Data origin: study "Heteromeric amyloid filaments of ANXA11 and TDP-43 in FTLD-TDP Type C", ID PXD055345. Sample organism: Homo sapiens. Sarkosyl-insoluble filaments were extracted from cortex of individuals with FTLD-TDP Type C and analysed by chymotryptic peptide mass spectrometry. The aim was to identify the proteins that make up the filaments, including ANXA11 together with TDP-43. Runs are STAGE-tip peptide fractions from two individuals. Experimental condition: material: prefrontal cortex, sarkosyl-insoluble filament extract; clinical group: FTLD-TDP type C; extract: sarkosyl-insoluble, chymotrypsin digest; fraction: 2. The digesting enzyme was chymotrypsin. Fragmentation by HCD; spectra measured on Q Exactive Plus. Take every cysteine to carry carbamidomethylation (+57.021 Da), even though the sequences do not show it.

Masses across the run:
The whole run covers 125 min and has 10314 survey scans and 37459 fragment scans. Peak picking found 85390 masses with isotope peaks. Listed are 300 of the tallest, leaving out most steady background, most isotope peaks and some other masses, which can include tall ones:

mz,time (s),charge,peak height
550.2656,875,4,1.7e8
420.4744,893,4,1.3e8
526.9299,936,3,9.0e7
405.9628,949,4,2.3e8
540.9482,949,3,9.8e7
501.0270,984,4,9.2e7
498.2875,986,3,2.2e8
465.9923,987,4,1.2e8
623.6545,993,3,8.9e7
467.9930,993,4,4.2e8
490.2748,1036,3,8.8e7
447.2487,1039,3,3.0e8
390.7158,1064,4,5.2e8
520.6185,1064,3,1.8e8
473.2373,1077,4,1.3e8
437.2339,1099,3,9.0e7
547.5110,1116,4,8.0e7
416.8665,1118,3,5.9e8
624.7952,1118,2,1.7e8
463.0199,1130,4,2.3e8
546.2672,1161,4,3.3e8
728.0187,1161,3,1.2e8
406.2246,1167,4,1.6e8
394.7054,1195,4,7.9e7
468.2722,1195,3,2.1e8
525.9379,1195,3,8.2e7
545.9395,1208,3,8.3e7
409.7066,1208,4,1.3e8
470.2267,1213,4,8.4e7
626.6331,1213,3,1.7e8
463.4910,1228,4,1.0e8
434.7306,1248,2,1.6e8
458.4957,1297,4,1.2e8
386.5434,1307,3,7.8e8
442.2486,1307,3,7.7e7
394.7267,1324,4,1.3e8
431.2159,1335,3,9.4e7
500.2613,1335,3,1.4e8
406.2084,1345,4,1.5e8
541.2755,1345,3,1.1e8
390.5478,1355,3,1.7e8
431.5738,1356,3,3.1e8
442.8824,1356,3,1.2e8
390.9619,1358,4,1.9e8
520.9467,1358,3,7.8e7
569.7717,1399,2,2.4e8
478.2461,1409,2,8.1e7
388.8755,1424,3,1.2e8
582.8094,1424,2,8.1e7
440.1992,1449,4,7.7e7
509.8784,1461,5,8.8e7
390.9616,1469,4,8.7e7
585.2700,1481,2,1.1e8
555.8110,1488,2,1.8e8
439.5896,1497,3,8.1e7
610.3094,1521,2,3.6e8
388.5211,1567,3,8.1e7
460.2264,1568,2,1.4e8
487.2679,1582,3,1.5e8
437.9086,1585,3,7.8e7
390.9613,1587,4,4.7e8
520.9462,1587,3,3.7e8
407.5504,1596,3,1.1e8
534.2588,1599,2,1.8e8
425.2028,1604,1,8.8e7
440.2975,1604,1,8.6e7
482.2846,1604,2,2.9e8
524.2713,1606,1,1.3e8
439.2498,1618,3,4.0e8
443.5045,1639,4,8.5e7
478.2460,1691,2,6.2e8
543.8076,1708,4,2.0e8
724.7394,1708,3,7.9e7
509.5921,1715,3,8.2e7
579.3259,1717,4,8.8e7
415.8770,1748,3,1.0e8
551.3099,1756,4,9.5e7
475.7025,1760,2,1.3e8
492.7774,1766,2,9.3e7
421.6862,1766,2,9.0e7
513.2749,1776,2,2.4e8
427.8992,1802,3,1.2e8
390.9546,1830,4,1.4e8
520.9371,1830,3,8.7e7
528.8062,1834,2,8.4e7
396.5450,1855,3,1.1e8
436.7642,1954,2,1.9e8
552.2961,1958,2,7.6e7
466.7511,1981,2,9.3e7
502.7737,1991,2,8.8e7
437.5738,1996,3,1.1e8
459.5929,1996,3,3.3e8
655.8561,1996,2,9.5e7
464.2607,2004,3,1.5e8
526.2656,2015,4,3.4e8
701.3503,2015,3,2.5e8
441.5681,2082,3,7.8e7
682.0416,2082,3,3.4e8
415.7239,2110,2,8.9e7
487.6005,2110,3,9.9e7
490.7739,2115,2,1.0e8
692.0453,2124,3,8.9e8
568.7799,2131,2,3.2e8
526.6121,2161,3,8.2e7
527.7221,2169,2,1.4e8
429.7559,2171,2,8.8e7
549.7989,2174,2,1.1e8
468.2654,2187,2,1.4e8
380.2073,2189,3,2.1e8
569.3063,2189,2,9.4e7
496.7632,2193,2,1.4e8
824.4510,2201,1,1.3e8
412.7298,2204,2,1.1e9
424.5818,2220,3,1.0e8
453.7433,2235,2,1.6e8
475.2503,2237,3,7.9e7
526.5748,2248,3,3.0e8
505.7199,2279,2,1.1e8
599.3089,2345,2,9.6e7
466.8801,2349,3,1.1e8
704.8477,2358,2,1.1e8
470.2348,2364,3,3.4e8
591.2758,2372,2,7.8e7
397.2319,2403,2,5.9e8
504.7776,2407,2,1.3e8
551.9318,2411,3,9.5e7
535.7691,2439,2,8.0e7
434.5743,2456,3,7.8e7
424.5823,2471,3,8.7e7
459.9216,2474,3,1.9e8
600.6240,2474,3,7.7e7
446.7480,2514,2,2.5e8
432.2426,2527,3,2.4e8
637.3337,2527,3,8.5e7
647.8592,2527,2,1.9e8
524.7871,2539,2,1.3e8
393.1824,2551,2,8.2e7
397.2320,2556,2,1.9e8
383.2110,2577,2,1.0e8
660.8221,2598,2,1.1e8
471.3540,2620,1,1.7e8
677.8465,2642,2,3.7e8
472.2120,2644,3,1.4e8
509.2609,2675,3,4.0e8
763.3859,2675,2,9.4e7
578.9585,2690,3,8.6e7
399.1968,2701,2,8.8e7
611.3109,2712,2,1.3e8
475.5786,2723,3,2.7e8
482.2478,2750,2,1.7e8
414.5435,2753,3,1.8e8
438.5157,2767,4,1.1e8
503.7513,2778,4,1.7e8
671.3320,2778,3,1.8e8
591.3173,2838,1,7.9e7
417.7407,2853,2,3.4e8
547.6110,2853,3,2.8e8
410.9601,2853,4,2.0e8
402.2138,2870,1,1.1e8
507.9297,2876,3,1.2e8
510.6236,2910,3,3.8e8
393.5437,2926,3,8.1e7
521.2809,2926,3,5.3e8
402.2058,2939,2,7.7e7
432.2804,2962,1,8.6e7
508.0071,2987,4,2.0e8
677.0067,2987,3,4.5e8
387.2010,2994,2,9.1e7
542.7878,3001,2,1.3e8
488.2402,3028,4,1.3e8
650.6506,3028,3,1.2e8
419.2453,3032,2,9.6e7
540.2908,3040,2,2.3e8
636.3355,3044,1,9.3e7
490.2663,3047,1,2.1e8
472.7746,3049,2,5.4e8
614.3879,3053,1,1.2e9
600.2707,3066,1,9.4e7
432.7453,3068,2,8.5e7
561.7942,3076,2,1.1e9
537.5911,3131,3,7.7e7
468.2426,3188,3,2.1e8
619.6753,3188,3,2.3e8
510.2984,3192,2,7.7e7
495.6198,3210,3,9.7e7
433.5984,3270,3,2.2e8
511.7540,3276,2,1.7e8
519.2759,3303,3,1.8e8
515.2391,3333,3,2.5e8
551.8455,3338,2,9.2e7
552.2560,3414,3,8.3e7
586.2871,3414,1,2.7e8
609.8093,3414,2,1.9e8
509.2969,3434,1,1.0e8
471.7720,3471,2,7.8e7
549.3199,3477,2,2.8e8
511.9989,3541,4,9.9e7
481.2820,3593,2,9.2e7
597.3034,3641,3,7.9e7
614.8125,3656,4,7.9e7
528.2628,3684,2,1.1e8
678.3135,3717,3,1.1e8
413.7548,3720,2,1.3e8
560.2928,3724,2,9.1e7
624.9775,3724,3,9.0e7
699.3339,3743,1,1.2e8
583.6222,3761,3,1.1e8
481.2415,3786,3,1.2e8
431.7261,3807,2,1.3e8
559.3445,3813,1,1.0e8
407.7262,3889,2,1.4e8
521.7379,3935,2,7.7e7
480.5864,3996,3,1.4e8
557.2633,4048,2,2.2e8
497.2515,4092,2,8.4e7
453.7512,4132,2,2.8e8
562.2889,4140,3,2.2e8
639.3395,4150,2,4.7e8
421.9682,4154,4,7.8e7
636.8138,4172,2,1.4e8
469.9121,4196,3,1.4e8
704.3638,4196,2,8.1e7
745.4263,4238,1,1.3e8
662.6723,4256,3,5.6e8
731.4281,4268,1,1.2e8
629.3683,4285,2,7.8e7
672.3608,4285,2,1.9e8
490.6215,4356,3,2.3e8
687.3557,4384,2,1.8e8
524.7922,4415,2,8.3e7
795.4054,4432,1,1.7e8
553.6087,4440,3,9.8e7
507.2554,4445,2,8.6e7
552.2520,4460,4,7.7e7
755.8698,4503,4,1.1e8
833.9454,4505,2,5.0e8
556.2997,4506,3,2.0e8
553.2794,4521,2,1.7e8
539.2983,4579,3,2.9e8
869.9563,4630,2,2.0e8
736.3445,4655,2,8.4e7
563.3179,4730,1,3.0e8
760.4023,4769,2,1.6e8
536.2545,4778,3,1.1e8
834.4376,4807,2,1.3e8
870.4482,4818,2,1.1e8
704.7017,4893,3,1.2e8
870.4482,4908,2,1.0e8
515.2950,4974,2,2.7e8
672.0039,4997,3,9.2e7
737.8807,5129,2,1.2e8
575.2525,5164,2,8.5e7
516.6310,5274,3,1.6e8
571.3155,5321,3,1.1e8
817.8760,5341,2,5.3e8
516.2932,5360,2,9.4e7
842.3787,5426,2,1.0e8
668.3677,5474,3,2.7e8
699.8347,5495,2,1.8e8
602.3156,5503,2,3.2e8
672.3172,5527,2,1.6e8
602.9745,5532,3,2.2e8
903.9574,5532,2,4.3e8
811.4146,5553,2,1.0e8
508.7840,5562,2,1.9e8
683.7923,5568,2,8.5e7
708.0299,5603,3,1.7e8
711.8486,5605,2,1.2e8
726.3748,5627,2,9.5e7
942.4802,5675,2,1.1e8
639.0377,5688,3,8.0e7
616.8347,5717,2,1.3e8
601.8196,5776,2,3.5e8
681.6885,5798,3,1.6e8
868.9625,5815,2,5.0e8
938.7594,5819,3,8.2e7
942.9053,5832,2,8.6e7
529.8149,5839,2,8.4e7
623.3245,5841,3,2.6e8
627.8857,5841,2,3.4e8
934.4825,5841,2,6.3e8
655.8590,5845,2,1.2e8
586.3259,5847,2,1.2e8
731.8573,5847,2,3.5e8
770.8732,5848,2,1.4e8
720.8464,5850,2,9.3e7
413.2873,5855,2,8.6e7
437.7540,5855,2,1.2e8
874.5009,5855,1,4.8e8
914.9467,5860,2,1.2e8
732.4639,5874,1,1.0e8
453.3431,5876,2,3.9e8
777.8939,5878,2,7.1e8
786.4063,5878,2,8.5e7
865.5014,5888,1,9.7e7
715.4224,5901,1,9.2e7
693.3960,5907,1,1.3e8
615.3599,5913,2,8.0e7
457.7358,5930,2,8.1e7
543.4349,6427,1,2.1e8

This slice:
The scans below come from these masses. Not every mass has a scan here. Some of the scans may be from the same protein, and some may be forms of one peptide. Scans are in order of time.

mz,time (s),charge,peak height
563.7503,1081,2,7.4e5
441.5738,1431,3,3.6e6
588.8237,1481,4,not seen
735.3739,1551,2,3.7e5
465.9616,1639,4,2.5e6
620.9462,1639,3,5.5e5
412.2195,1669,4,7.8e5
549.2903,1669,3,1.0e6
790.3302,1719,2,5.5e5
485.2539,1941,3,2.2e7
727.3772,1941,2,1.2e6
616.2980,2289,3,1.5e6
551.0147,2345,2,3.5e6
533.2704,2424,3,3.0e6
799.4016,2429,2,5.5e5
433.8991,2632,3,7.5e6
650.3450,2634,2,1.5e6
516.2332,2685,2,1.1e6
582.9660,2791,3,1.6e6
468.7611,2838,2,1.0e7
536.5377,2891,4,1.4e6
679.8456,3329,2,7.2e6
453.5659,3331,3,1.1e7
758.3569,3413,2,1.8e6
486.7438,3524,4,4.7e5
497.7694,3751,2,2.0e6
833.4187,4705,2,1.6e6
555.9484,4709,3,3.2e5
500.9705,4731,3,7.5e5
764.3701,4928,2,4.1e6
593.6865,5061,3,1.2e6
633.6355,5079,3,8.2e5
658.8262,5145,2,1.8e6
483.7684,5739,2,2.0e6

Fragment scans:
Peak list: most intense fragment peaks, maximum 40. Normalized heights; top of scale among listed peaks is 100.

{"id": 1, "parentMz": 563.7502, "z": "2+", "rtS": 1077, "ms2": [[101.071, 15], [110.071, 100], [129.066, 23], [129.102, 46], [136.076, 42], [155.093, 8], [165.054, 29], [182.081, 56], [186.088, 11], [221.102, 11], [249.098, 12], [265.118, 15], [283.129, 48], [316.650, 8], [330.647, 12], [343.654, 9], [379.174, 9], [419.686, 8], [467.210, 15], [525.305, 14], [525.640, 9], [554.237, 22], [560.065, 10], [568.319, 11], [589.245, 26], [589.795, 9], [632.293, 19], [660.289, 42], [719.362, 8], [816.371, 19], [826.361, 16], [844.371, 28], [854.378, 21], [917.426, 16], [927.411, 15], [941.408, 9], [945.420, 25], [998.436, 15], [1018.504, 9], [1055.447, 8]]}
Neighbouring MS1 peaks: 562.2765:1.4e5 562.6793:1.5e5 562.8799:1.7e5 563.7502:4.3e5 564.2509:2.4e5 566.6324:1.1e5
Possible sequences:
1. AGGSCRAPSTY | secure
Explained peaks: 182.081 = y1; 283.129 = y2; 467.210 = y4; 854.378 = y7; 941.408 = y8; 998.436 = y9; 1055.447 = y10; 129.066 = b2; 186.088 = b3; 589.245 = b6; 660.289 = b7; 330.647 = b7++; 379.174 = b8++; 844.371 = b9; 945.420 = b10; 265.118 = y2-H2O; 826.361 = b9-H2O; 927.411 = b10-H2O; 101.071 = a2; 632.293 = a7; 917.426 = a10; 136.076 = immonium Y

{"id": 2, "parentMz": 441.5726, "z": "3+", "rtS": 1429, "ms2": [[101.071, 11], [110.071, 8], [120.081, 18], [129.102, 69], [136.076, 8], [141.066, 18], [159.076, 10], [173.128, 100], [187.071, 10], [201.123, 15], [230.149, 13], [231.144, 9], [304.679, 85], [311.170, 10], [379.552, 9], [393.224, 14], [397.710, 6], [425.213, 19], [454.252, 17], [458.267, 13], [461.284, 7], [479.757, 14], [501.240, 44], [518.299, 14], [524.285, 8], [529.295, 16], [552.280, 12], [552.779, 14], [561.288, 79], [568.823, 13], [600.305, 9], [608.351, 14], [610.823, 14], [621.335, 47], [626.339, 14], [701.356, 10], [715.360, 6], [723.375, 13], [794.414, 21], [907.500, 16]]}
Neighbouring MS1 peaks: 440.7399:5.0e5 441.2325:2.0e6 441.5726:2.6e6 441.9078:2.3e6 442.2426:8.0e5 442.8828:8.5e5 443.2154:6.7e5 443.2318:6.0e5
Possible sequences:
1. ADTKIADSKRAF | secure
Explained peaks: 393.224 = y3; 608.351 = y5; 304.679 = y5++; 723.375 = y6; 794.414 = y7; 397.710 = y7++; 907.500 = y8; 454.252 = y8++; 518.299 = y9++; 568.823 = y10++; 379.552 = y10+++; 626.339 = y11++; 187.071 = b2; 529.295 = b5; 715.360 = b7; 159.076 = a2; 120.081 = immonium F

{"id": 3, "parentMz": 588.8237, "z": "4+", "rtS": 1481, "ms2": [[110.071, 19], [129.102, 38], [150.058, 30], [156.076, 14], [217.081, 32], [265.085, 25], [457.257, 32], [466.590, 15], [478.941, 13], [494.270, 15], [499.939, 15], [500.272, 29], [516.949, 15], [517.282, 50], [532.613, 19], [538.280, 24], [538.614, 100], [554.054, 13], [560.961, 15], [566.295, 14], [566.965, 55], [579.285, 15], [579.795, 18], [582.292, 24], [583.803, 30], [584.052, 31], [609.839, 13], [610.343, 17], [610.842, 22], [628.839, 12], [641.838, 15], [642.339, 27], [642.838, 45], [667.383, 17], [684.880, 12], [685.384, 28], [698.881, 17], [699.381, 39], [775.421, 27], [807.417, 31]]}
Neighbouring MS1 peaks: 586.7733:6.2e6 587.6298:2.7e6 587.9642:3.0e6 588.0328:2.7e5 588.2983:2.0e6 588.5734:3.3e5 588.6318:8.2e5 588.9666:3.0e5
Possible sequences: none found

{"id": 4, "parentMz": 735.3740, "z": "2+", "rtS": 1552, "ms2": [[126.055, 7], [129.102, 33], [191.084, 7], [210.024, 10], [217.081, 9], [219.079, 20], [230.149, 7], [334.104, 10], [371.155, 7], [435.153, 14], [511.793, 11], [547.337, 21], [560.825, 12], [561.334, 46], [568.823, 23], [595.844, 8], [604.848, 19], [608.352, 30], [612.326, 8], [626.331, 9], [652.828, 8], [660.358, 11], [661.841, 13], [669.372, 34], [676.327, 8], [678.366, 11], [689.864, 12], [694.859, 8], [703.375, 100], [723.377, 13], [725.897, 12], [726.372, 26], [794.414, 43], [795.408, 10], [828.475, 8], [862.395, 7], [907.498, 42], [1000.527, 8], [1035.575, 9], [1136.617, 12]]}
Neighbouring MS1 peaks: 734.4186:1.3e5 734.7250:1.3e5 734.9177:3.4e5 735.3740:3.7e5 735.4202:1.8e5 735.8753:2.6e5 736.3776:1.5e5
Relative to scan 2, this peptide measures about 147.04 Da heavier. Shared peaks include that scan's y5, y6, y7, y8, y10++ and y11++. Moved by the same mass: scan 2's b2 to 334.104 (b3 here), b5 to 676.327 (b6 here), b7 to 862.395 (b8 here).
Possible sequences:
1. M(+15.99)ADTKIADSKRAF | secure
Explained peaks: 608.352 = y5; 723.377 = y6; 794.414 = y7; 907.498 = y8; 568.823 = y10++; 626.331 = y11++; 219.079 = b2; 334.104 = b3; 435.153 = b4; 676.327 = b6; 862.395 = b8; 652.828 = b12++; 371.155 = b4-CH4SO; 191.084 = a2; 703.375 = prec-CH4SO++; 726.372 = prec-H2O++

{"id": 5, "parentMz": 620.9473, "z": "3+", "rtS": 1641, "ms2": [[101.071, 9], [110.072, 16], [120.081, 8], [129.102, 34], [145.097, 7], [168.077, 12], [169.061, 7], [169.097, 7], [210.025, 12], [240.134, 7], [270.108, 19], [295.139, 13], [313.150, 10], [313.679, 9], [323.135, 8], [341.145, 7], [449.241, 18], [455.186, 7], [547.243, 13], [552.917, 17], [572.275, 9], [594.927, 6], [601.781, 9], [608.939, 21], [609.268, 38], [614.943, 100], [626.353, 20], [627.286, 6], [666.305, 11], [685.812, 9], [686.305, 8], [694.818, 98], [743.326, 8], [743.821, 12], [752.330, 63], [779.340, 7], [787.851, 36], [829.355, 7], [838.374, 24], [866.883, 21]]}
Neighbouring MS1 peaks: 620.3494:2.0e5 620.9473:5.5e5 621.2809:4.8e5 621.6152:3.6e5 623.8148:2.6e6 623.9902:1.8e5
Possible sequences:
1. QGTADGGMMDRDHKRW | secure
Explained peaks: 626.353 = y4; 313.679 = y4++; 449.241 = y6++; 572.275 = y8++; 666.305 = y10++; 694.818 = y11++; 752.330 = y12++; 787.851 = y13++; 838.374 = y14++; 866.883 = y15++; 685.812 = y11-H2O++; 686.305 = y11-NH3++; 743.326 = y12-H2O++; 743.821 = y12-NH3++; 779.340 = y13-NH3++; 168.077 = b2-H2O; 169.061 = b2-NH3; 270.108 = b3-NH3; 341.145 = b4-NH3; 455.186 = b5-H2O; 101.071 = a1; 614.943 = prec-H2O+++; 110.072 = immonium H

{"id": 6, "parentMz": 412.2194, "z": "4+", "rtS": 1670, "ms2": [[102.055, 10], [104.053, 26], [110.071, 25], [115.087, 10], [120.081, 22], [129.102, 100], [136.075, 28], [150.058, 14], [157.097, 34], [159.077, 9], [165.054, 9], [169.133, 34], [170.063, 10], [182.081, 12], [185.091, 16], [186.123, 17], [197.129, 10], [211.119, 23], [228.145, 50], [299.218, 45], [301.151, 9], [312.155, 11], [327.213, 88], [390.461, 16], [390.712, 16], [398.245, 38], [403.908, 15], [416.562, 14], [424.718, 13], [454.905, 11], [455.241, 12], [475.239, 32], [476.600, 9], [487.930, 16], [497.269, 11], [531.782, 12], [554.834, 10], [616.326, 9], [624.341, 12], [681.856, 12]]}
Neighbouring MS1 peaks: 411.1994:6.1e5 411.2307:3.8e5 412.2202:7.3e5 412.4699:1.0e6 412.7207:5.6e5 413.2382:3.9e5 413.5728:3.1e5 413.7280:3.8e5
Possible sequences:
1. SPVDGKITGANAKKEM | probable
Explained peaks: 150.058 = y1; 424.718 = y8++; 475.239 = y9++; 531.782 = y10++; 624.341 = y12++; 416.562 = y12+++; 681.856 = y13++; 454.905 = y13+++; 487.930 = y14+++; 390.461 = y15++++; 185.091 = b2; 390.712 = b8-H2O++; 455.241 = b10-NH3++; 157.097 = a2; 301.151 = int DGK; 312.155 = int PVD; 497.269 = int PVDGK; 102.055 = immonium E; 104.053 = immonium M

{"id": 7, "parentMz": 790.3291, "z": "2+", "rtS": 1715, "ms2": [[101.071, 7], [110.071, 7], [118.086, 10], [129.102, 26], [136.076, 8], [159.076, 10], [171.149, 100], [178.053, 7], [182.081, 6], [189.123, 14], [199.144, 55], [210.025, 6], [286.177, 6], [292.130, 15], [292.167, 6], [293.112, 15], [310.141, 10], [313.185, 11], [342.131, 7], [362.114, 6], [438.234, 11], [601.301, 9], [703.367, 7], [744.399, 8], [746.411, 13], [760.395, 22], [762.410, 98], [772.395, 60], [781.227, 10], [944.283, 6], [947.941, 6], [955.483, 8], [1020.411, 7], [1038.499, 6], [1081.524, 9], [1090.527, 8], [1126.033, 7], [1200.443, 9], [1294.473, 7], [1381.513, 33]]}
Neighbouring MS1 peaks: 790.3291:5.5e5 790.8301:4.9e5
Possible sequences:
1. VVSGGCCGSDYKQY | secure
Explained peaks: 182.081 = y1; 310.141 = y2; 438.234 = y3; 601.301 = y4; 1020.411 = y8; 1294.473 = y11; 1381.513 = y12; 199.144 = b2; 286.177 = b3; 292.130 = y2-H2O; 293.112 = y2-NH3; 171.149 = a2; 362.114 = int SGGC; 101.071 = immonium Q; 136.076 = immonium Y

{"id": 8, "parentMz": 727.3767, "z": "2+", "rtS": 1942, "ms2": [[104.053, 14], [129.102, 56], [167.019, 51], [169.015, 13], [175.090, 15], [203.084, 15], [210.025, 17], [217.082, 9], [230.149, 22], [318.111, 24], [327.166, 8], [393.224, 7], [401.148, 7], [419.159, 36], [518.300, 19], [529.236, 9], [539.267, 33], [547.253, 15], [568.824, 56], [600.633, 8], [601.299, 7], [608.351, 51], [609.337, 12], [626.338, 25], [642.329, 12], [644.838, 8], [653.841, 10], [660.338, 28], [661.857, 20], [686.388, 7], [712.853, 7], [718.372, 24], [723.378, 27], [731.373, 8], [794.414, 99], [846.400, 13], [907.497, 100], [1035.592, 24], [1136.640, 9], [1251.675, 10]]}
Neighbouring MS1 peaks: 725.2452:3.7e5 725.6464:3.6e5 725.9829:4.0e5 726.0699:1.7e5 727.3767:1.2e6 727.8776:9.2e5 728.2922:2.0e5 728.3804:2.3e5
Against scan 4, the neutral mass is about 15.99 Da lighter. Recurring here: that scan's y5, y6, y7, y8, y10++ and y11++. Shifted by that mass: that scan's b2 to 203.084, b3 to 318.111, b4 to 419.159, b6 to 660.338, b8 to 846.400.
Possible sequences:
1. MADTKIADSKRAF | secure
Explained peaks: 393.224 = y3; 608.351 = y5; 723.378 = y6; 794.414 = y7; 907.497 = y8; 1035.592 = y9; 518.300 = y9++; 1136.640 = y10; 568.824 = y10++; 1251.675 = y11; 626.338 = y11++; 661.857 = y12++; 203.084 = b2; 318.111 = b3; 419.159 = b4; 547.253 = b5; 660.338 = b6; 731.373 = b7; 846.400 = b8; 644.838 = b12++; 401.148 = b4-H2O; 642.329 = b6-H2O; 175.090 = a2; 718.372 = prec-H2O++; 217.082 = int DT; 230.149 = int TK; 104.053 = immonium M

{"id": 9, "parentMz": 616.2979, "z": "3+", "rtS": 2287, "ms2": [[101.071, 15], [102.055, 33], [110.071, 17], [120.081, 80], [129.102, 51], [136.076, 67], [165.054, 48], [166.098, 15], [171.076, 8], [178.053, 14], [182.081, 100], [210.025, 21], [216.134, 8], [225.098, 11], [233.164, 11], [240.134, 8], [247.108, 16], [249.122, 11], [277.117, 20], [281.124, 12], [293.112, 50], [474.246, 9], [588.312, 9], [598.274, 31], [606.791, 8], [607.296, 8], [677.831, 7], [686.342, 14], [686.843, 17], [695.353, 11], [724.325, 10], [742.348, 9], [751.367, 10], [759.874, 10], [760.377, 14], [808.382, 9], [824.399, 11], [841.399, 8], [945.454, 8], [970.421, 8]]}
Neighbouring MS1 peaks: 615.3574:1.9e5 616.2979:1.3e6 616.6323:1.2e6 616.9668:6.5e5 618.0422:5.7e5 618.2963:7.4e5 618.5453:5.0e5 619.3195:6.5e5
Possible sequences:
1. QSEKAAGSVSKSTQFEY | uncertain
Explained peaks: 182.081 = y1; 945.454 = b10; 695.353 = b14++; 293.112 = y2-H2O; 598.274 = b6-NH3; 742.348 = b8-NH3; 841.399 = b9-NH3; 686.342 = b14-H2O++; 686.843 = b14-NH3++; 759.874 = b15-H2O++; 760.377 = b15-NH3++; 824.399 = b16-H2O++; 101.071 = a1; 216.134 = int SK; 249.122 = int FE-CO; 277.117 = int FE; 102.055 = immonium E; 120.081 = immonium F; 136.076 = immonium Y

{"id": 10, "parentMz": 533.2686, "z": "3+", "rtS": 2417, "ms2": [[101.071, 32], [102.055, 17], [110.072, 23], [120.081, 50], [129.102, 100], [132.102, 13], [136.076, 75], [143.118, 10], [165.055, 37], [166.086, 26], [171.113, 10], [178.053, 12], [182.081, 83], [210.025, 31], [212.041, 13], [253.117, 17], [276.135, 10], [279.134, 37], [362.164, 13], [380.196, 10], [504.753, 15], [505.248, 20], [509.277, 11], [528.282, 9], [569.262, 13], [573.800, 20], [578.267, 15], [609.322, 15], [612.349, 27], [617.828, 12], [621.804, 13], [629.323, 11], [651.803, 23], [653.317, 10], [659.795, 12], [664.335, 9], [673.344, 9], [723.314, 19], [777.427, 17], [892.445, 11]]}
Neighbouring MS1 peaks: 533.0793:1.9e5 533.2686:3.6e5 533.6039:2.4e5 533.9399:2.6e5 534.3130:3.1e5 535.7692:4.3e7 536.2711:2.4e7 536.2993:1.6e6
Possible sequences:
1. ASKRAVEFQEAQAY | probable
Explained peaks: 182.081 = y1; 253.117 = y2; 509.277 = b9++; 573.800 = b10++; 609.322 = b11++; 673.344 = b12++; 664.335 = b12-H2O++; 101.071 = immonium Q; 102.055 = immonium E; 120.081 = immonium F; 136.076 = immonium Y

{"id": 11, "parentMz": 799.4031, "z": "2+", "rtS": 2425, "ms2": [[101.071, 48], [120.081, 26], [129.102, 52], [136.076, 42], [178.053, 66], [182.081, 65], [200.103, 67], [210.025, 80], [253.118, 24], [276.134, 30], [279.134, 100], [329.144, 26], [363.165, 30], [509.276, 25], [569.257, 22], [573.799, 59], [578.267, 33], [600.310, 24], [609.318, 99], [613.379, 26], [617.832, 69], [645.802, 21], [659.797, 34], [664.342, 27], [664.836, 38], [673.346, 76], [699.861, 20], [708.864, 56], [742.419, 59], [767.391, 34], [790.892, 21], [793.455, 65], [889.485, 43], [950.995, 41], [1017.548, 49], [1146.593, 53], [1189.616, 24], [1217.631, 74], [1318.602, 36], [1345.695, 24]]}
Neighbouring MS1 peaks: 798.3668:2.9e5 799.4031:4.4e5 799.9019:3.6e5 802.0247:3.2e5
The same neutral mass as scan 10, at another charge and at about the same time. The peaks in common include that scan's b9++, b10++, b11++, b12++, y1 and y2.
Possible sequences:
1. ASKRAVEFQEAQAY | secure
Explained peaks: 182.081 = y1; 253.118 = y2; 613.379 = b6; 742.419 = b7; 889.485 = b8; 1017.548 = b9; 509.276 = b9++; 1146.593 = b10; 573.799 = b10++; 1217.631 = b11; 609.318 = b11++; 1345.695 = b12; 673.346 = b12++; 708.864 = b13++; 363.165 = y3-H2O; 600.310 = b11-H2O++; 664.342 = b12-H2O++; 664.836 = b12-NH3++; 699.861 = b13-H2O++; 790.892 = prec-NH3++; 200.103 = int AQ; 276.134 = int FQ; 329.144 = int QEA; 101.071 = immonium Q; 120.081 = immonium F; 136.076 = immonium Y

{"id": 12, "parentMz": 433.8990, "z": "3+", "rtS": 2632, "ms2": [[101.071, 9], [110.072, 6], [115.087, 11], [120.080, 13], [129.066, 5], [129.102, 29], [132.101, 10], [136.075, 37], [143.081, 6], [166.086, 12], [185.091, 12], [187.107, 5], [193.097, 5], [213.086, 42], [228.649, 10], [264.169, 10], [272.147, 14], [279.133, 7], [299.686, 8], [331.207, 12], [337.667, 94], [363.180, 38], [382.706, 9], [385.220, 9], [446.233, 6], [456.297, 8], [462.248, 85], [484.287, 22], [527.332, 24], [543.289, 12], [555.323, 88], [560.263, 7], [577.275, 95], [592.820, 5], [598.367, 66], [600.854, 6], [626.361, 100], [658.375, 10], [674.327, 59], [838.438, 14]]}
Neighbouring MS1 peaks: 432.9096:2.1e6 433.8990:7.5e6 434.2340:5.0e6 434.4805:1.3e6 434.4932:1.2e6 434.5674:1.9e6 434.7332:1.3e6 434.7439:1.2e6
Possible sequences:
1. VREVAAPDVGRM | secure
Explained peaks: 363.180 = y3; 462.248 = y4; 577.275 = y5; 674.327 = y6; 337.667 = y6++; 385.220 = b3; 484.287 = b4; 555.323 = b5; 626.361 = b6; 838.438 = b8; 120.080 = b2-NH3++; 527.332 = a5; 598.367 = a6; 115.087 = int AA-CO; 143.081 = int AA; 185.091 = int PD-CO; 213.086 = int PD

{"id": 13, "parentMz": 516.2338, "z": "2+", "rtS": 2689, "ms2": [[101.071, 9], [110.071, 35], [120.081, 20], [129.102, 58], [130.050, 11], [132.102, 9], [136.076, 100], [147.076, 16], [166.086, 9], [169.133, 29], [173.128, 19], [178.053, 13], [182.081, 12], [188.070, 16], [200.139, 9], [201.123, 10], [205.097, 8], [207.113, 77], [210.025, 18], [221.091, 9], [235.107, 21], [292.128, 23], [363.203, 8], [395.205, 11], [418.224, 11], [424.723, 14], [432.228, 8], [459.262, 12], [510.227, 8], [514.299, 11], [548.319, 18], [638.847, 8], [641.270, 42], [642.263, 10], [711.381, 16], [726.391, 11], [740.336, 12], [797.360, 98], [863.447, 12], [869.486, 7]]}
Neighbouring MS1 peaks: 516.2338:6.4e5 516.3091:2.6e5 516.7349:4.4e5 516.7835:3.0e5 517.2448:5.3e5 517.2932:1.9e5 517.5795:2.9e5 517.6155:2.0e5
Possible sequences:
1. AYGVMDRGY | secure
Explained peaks: 182.081 = y1; 395.205 = y3; 510.227 = y4; 641.270 = y5; 740.336 = y6; 797.360 = y7; 235.107 = b2; 292.128 = b3; 221.091 = y2-H2O; 207.113 = a2; 136.076 = immonium Y

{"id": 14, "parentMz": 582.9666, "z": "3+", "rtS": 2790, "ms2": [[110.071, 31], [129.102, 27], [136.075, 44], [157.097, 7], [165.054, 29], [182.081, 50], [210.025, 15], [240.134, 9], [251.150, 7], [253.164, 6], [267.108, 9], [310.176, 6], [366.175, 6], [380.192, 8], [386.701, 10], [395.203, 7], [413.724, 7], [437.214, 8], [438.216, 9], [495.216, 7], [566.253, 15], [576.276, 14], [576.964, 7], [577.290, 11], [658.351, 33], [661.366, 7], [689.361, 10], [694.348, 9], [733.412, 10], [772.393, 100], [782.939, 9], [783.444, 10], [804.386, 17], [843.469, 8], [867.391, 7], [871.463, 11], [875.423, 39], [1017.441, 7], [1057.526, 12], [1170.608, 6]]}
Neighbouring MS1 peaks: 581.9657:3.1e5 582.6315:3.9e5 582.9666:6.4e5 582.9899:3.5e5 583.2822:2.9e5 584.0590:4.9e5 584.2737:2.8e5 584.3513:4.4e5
Possible sequences:
1. IRVSSDNVADLHEKY as its M+1 isotope | secure
Explained peaks: 182.081 = y1; 310.176 = y2; 576.276 = y4; 689.361 = y5; 804.386 = y6; 875.423 = y7; 438.216 = y7++; 658.351 = b6; 772.393 = b7; 386.701 = b7++; 871.463 = b8; 1057.526 = b10; 1170.608 = b11; 253.164 = b2-NH3; 577.290 = b11-NH3++; 843.469 = a8; 251.150 = int LH; 267.108 = int HE; 366.175 = int DLH; 380.192 = int LHE; 395.203 = int HEK; 437.214 = int ADLH; 495.216 = int DLHE; 110.071 = immonium H; 136.075 = immonium Y

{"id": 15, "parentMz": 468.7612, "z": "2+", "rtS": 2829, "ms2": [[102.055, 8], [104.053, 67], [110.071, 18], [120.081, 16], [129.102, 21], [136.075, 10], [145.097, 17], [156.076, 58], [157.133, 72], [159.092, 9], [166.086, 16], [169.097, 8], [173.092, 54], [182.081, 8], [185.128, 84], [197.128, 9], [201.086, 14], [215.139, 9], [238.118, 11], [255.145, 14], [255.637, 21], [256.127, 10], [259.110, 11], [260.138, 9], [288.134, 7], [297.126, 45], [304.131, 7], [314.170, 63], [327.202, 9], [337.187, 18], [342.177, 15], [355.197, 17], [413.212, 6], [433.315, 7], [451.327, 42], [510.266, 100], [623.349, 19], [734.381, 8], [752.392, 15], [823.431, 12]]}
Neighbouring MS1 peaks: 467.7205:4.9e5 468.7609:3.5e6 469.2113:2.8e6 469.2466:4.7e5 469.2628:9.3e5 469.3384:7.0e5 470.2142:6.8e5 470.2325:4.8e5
Possible sequences:
1. LAELPASVH | secure
Explained peaks: 156.076 = y1; 255.145 = y2; 342.177 = y3; 413.212 = y4; 510.266 = y5; 255.637 = y5++; 623.349 = y6; 752.392 = y7; 823.431 = y8; 185.128 = b2; 314.170 = b3; 734.381 = y7-H2O; 157.133 = a2; 169.097 = int PA; 173.092 = int AE-CO; 201.086 = int AE; 238.118 = int PAS-H2O; 256.127 = int PAS; 355.197 = int PASV; 102.055 = immonium E; 110.071 = immonium H

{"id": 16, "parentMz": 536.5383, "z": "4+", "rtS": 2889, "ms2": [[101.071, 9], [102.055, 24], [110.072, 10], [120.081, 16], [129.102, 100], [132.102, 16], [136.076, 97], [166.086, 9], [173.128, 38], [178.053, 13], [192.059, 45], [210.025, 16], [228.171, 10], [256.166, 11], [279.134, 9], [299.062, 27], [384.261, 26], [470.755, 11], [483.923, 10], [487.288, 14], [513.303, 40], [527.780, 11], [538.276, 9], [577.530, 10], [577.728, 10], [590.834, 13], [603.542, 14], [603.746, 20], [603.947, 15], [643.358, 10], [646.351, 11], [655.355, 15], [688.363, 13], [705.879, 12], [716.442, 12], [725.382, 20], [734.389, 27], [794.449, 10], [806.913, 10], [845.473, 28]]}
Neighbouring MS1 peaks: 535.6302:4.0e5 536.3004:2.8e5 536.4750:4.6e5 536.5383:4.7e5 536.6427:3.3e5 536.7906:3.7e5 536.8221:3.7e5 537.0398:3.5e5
Possible sequences:
1. KAAIEYGTEEDVVKSKKTF | probable
Explained peaks: 166.086 = y1; 590.834 = y10++; 655.355 = y11++; 705.879 = y12++; 734.389 = y13++; 384.261 = b4; 513.303 = b5; 646.351 = y11-H2O++; 725.382 = y13-H2O++; 806.913 = y14-H2O++; 256.166 = int AAI; 102.055 = immonium E; 120.081 = immonium F; 136.076 = immonium Y

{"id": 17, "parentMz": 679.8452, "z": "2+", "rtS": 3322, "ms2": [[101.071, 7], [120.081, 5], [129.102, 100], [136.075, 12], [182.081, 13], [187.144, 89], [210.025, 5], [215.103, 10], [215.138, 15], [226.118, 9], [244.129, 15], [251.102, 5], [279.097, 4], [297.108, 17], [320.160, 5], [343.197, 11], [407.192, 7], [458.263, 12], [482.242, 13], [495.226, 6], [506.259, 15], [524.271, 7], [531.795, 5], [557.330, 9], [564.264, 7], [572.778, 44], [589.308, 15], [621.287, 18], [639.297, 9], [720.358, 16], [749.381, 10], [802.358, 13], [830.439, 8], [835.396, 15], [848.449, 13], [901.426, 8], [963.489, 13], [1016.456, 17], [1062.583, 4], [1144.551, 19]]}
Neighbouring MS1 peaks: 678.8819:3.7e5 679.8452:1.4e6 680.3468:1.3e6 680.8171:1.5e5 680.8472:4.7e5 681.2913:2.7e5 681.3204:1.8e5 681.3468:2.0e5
Possible sequences:
1. TIKDVYDKVDY | secure
Explained peaks: 182.081 = y1; 297.108 = y2; 524.271 = y4; 639.297 = y5; 802.358 = y6; 901.426 = y7; 1016.456 = y8; 1144.551 = y9; 572.778 = y9++; 215.138 = b2; 458.263 = b4; 557.330 = b5; 1062.583 = b9; 531.795 = b9++; 589.308 = b10++; 279.097 = y2-H2O; 506.259 = y4-H2O; 621.287 = y5-H2O; 564.264 = y9-NH3++; 187.144 = a2; 215.103 = int DV; 244.129 = int KD; 343.197 = int KDV; 407.192 = int YDK; 136.075 = immonium Y

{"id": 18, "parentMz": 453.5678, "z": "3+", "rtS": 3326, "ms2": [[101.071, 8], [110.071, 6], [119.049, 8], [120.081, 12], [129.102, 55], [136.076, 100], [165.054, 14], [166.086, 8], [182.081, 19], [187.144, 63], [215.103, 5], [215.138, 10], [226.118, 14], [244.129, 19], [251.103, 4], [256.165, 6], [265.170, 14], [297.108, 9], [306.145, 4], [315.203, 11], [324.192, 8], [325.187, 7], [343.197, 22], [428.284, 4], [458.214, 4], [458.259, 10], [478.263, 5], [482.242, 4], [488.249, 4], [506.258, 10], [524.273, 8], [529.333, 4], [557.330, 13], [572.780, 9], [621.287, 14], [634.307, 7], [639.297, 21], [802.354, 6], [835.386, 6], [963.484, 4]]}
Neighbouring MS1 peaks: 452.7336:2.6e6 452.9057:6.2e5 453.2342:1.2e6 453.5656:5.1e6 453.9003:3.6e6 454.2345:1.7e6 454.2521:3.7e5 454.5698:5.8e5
The same neutral mass as scan 17, at another charge and at about the same time. The peaks in common include that scan's b4, b5, y1, y2, y4, y5, y6 and y9++.
Possible sequences:
1. TIKDVYDKVDY | secure
Explained peaks: 182.081 = y1; 297.108 = y2; 524.273 = y4; 639.297 = y5; 802.354 = y6; 572.780 = y9++; 215.138 = b2; 458.259 = b4; 557.330 = b5; 506.258 = y4-H2O; 621.287 = y5-H2O; 187.144 = a2; 529.333 = a5; 215.103 = int DV; 244.129 = int KD; 343.197 = int KDV; 136.076 = immonium Y

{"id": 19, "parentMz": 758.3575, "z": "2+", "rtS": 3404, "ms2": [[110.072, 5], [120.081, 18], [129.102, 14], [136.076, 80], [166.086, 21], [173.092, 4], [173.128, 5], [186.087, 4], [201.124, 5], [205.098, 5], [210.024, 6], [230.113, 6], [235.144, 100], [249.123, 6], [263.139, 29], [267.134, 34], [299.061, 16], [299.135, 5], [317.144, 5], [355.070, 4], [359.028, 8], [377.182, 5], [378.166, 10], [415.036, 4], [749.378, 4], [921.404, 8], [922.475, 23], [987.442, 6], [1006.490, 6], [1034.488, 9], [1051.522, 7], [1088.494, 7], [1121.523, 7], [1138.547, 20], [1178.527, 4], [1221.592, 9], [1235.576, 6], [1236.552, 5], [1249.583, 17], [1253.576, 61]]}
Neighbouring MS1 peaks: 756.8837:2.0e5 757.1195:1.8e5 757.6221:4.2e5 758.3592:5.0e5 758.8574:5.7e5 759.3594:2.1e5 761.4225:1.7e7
Possible sequences:
1. YVDSEGNRISGATF | secure
Explained peaks: 166.086 = y1; 267.134 = y2; 922.475 = y9; 1051.522 = y10; 1138.547 = y11; 1253.576 = y12; 263.139 = b2; 378.166 = b3; 921.404 = b8; 1034.488 = b9; 1121.523 = b10; 1249.583 = b12; 249.123 = y2-H2O; 377.182 = y4-H2O; 1236.552 = y12-NH3; 235.144 = a2; 1006.490 = a9; 1221.592 = a12; 173.092 = int AT; 173.128 = int IS-CO; 201.124 = int IS; 230.113 = int GAT; 317.144 = int SGAT; 120.081 = immonium F; 136.076 = immonium Y

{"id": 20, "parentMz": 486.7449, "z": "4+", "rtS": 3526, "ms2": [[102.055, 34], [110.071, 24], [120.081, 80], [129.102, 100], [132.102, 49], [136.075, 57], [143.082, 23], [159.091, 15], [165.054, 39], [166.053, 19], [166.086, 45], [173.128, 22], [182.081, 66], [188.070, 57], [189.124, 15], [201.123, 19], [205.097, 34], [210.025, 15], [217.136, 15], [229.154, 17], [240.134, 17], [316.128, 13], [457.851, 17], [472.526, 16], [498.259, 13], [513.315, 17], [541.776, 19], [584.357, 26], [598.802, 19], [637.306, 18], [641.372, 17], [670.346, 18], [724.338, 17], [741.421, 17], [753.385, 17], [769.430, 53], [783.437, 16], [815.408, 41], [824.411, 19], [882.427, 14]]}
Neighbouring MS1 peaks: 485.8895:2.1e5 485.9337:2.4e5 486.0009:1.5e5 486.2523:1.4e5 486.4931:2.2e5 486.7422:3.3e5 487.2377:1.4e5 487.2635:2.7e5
Possible sequences:
1. SMKASLENSLEETKGRY as its M+1 isotope | probable
Explained peaks: 182.081 = y1; 753.385 = y6; 882.427 = y7; 498.259 = y8++; 541.776 = y9++; 598.802 = y10++; 102.055 = immonium E; 136.075 = immonium Y

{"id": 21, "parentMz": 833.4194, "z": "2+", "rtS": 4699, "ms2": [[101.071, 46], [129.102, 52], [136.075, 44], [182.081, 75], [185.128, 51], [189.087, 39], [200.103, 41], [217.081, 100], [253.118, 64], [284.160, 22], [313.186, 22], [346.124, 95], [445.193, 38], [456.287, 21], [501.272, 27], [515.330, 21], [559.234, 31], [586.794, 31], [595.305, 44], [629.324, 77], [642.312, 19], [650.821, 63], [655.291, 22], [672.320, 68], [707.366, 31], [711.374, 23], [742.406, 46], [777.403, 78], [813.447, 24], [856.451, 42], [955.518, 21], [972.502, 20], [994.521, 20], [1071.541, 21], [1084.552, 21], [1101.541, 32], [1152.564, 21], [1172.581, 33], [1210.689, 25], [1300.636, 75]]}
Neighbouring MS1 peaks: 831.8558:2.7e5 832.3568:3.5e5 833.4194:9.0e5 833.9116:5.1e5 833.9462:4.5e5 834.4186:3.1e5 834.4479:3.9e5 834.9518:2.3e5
Possible sequences:
1. SEEVNIKTAEAQLAY | secure
Explained peaks: 182.081 = y1; 253.118 = y2; 994.521 = y9; 217.081 = b2; 346.124 = b3; 445.193 = b4; 559.234 = b5; 672.320 = b6; 972.502 = b9; 1101.541 = b10; 1172.581 = b11; 586.794 = b11++; 1300.636 = b12; 650.821 = b12++; 707.366 = b13++; 655.291 = b6-NH3; 642.312 = b12-NH3++; 189.087 = a2; 185.128 = int LA; 200.103 = int AQ; 313.186 = int AQL; 101.071 = immonium Q; 136.075 = immonium Y

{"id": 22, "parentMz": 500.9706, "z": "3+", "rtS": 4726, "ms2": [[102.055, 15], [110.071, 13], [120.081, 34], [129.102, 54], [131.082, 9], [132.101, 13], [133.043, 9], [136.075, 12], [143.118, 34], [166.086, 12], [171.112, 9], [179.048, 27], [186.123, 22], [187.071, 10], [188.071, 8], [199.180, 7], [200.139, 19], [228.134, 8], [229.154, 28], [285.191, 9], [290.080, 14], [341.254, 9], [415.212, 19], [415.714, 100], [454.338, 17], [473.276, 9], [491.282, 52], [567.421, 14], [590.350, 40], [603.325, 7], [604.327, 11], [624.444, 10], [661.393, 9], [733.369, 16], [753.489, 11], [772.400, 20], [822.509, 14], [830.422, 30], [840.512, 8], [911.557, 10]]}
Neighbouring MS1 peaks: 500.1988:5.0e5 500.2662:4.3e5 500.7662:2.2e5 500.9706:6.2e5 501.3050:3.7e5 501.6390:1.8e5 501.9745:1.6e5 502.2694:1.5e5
Possible sequences:
1. KLVLLGESAVGKSSL | secure
Explained peaks: 132.101 = y1; 491.282 = y5; 590.350 = y6; 661.393 = y7; 341.254 = b3; 454.338 = b4; 567.421 = b5; 624.444 = b6; 753.489 = b7; 840.512 = b8; 911.557 = b9; 473.276 = y5-H2O; 822.509 = b8-H2O; 228.134 = int AVG; 285.191 = int VGK; 102.055 = immonium E

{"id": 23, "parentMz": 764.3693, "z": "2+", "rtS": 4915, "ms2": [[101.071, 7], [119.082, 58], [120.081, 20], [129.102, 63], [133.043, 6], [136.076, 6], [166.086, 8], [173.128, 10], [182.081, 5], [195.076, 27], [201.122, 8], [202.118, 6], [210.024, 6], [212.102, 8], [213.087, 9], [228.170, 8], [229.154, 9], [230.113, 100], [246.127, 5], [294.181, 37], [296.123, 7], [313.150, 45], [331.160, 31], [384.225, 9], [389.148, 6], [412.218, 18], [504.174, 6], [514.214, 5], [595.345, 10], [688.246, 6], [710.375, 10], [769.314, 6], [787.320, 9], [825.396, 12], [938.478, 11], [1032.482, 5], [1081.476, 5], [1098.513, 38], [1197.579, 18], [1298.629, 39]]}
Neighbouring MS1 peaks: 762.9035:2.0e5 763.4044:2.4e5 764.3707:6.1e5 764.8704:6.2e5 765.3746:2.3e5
Possible sequences:
1. TQTVCLDDTTVKF | secure
Explained peaks: 166.086 = y1; 294.181 = y2; 595.345 = y5; 710.375 = y6; 825.396 = y7; 938.478 = y8; 1098.513 = y9; 1197.579 = y10; 1298.629 = y11; 230.113 = b2; 331.160 = b3; 1081.476 = y9-NH3; 212.102 = b2-H2O; 213.087 = b2-NH3; 313.150 = b3-H2O; 412.218 = b4-H2O; 202.118 = a2; 173.128 = int TV-CO; 201.122 = int TV; 228.170 = int VK; 389.148 = int CLD; 504.174 = int CLDD; 101.071 = immonium Q; 120.081 = immonium F; 133.043 = immonium C(cam)

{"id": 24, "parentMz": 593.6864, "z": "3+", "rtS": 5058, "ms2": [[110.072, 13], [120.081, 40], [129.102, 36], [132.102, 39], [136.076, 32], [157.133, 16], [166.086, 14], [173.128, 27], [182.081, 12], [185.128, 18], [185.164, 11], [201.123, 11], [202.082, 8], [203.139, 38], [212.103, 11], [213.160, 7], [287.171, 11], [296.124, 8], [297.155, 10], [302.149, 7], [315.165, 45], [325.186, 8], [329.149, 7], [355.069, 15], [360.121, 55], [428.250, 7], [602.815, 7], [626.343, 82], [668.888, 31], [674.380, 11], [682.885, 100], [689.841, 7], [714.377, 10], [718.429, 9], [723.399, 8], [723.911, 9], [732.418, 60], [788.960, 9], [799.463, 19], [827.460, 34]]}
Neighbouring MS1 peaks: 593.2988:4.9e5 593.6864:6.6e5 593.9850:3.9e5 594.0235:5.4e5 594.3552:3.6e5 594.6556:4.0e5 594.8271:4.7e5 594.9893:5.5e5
Possible sequences:
1. VKELQRQASPNIVIAL | probable
Explained peaks: 132.102 = y1; 203.139 = y2; 626.343 = b11++; 682.885 = b12++; 732.418 = b13++; 788.960 = b14++; 185.128 = y2-H2O; 723.911 = b13-NH3++; 325.186 = int PNI

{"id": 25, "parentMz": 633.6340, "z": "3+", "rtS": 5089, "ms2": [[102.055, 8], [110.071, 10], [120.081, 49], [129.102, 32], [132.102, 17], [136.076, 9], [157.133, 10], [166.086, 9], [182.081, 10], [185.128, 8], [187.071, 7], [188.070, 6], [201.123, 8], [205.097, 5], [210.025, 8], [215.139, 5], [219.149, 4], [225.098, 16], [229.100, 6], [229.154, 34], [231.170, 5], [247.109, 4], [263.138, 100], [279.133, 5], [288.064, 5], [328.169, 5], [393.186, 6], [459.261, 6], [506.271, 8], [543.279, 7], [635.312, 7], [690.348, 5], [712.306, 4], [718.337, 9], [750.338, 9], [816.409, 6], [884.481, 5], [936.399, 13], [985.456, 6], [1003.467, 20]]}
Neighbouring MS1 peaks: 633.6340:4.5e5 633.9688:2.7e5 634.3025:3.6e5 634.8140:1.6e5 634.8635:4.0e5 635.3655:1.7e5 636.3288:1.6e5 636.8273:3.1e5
Possible sequences:
1. HSPALEDADFDNKPMVL | secure
Explained peaks: 132.102 = y1; 231.170 = y2; 459.261 = y4; 225.098 = b2; 393.186 = b4; 506.271 = b5; 635.312 = b6; 750.338 = b7; 936.399 = b9; 712.306 = b13-NH3++; 328.169 = int PMV; 102.055 = immonium E; 110.071 = immonium H; 120.081 = immonium F

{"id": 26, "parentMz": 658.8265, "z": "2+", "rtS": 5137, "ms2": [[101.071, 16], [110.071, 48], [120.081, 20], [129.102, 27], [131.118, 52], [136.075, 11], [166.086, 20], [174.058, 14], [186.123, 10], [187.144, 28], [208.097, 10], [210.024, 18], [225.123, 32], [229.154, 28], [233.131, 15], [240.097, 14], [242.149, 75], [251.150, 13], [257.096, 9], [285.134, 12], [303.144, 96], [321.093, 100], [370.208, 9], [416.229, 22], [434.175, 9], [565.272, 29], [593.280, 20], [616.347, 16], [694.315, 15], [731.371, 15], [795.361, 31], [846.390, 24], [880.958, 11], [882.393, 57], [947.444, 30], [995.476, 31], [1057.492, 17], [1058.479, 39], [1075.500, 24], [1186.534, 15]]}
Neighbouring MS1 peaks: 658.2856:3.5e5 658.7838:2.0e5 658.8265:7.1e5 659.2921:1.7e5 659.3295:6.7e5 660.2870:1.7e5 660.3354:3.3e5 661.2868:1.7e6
Possible sequences:
1. IQQTDDSLIHF | secure
Explained peaks: 166.086 = y1; 303.144 = y2; 416.229 = y3; 616.347 = y5; 731.371 = y6; 846.390 = y7; 947.444 = y8; 1075.500 = y9; 242.149 = b2; 370.208 = b3; 285.134 = y2-H2O; 1057.492 = y9-H2O; 1058.479 = y9-NH3; 1186.534 = y10-NH3; 593.280 = y10-H2O++; 225.123 = b2-NH3; 251.150 = int IH; 101.071 = immonium Q; 110.071 = immonium H; 120.081 = immonium F

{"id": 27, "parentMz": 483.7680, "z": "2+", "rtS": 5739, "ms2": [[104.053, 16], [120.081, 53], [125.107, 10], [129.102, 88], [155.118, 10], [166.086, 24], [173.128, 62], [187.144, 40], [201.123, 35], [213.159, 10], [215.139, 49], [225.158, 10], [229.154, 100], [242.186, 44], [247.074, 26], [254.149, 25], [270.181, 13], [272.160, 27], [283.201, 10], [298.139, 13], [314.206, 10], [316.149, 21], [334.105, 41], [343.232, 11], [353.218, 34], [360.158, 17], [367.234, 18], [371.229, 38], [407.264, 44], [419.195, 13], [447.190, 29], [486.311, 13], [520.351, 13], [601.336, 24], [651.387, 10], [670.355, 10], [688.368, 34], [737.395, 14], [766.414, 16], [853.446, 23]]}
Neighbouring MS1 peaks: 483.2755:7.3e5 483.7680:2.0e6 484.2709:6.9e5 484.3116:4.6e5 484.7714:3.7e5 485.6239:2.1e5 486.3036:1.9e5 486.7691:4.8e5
Possible sequences:
1. LSDMIKLF | secure
Explained peaks: 166.086 = y1; 407.264 = y3; 520.351 = y4; 651.387 = y5; 766.414 = y6; 853.446 = y7; 201.123 = b2; 316.149 = b3; 447.190 = b4; 688.368 = b6; 298.139 = b3-H2O; 670.355 = b6-H2O; 173.128 = a2; 419.195 = a4; 334.105 = int SDM; 360.158 = int DMI; 486.311 = int MIKL; 104.053 = immonium M; 120.081 = immonium F

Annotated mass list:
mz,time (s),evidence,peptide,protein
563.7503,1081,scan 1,AGGSCRAPSTY,"KRT14 (or a close relative), a contaminant"
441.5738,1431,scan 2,ADTKIADSKRAF,FLOT2
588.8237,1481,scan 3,no label,-
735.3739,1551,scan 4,M(+15.99)ADTKIADSKRAF,FLOT2
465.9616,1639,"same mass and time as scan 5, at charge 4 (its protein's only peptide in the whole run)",QGTADGGMMDRDHKRW,SAFB (rests on one peptide)
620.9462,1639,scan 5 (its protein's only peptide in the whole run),QGTADGGMMDRDHKRW,SAFB (rests on one peptide)
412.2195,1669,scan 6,SPVDGKITGANAKKEM,EHD3
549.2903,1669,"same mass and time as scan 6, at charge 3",SPVDGKITGANAKKEM,EHD3
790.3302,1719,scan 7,VVSGGCCGSDYKQY,FLOT2
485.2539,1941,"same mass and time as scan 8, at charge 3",MADTKIADSKRAF,FLOT2
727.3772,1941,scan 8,MADTKIADSKRAF,FLOT2
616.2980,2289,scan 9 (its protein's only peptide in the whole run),QSEKAAGSVSKSTQFEY (uncertain),"FIS1, if the peptide is right (rests on one peptide)"
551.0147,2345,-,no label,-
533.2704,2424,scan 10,ASKRAVEFQEAQAY,RAB5C
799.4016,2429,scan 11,ASKRAVEFQEAQAY,RAB5C
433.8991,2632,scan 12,VREVAAPDVGRM,FLOT2
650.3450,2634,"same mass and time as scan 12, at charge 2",VREVAAPDVGRM,FLOT2
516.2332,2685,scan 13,AYGVMDRGY,PSMB5
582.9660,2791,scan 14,IRVSSDNVADLHEKY as its M+1 isotope,PSMB5
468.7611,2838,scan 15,LAELPASVH,FLOT2
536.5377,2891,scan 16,KAAIEYGTEEDVVKSKKTF,NBEA
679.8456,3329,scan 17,TIKDVYDKVDY,FLOT2
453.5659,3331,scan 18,TIKDVYDKVDY,FLOT2
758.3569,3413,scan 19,YVDSEGNRISGATF,PSMB5
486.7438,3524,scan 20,SMKASLENSLEETKGRY as its M+1 isotope,"KRT14 (or a close relative), a contaminant"
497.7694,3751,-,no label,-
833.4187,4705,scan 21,SEEVNIKTAEAQLAY,FLOT2
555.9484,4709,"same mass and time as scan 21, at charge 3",SEEVNIKTAEAQLAY,FLOT2
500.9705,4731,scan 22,KLVLLGESAVGKSSL,RAB5C (or a close relative)
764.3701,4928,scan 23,TQTVCLDDTTVKF,RAB5C (or a close relative)
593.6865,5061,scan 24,VKELQRQASPNIVIAL,RAB5C (or a close relative)
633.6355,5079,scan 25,HSPALEDADFDNKPMVL,EHD3 (or a close relative)
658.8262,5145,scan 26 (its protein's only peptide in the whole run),IQQTDDSLIHF,ADRM1 (rests on one peptide)
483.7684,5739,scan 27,LSDMIKLF,NBEA (or a close relative)

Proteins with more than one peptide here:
- Scans 1 and 20: 2 peptides of Keratin, type I cytoskeletal 14 (KRT14, P02533), a common contaminant. These scans cover residues 36-46 and 350-366 of its 472 residues. Each could also come from a close relative.
- Scans 2, 4, 7, 8, 12, 15, 17, 18 and 21: 7 peptides of Flotillin-2 (FLOT2, Q14254). These scans cover residues 14-27, 134-145, 153-163, 207-219, 227-241 and 399-407 of its 428 residues.
- Scans 6 and 25: 2 peptides of EH domain-containing protein 3 (EHD3, Q9NZN3). These scans cover residues 46-62 and 456-471 of its 535 residues. 1 of the peptides could also come from a close relative.
- Scans 10, 11, 22, 23 and 24: 4 peptides of Ras-related protein Rab-5C (RAB5C, P51148). These scans cover residues 23-37, 60-72, 116-131 and 139-152 of its 216 residues. 3 of the peptides could also come from a close relative.
- Scans 13, 14 and 19: 3 peptides of Proteasome subunit beta type-5 (PSMB5, P28074). These scans cover residues 172-185, 194-202 and 244-258 of its 263 residues.
- Scans 16 and 27: 2 peptides of Neurobeachin (NBEA, Q8NFP9). These scans cover residues 869-876 and 2096-2114 of its 2946 residues. 1 of the peptides could also come from a close relative.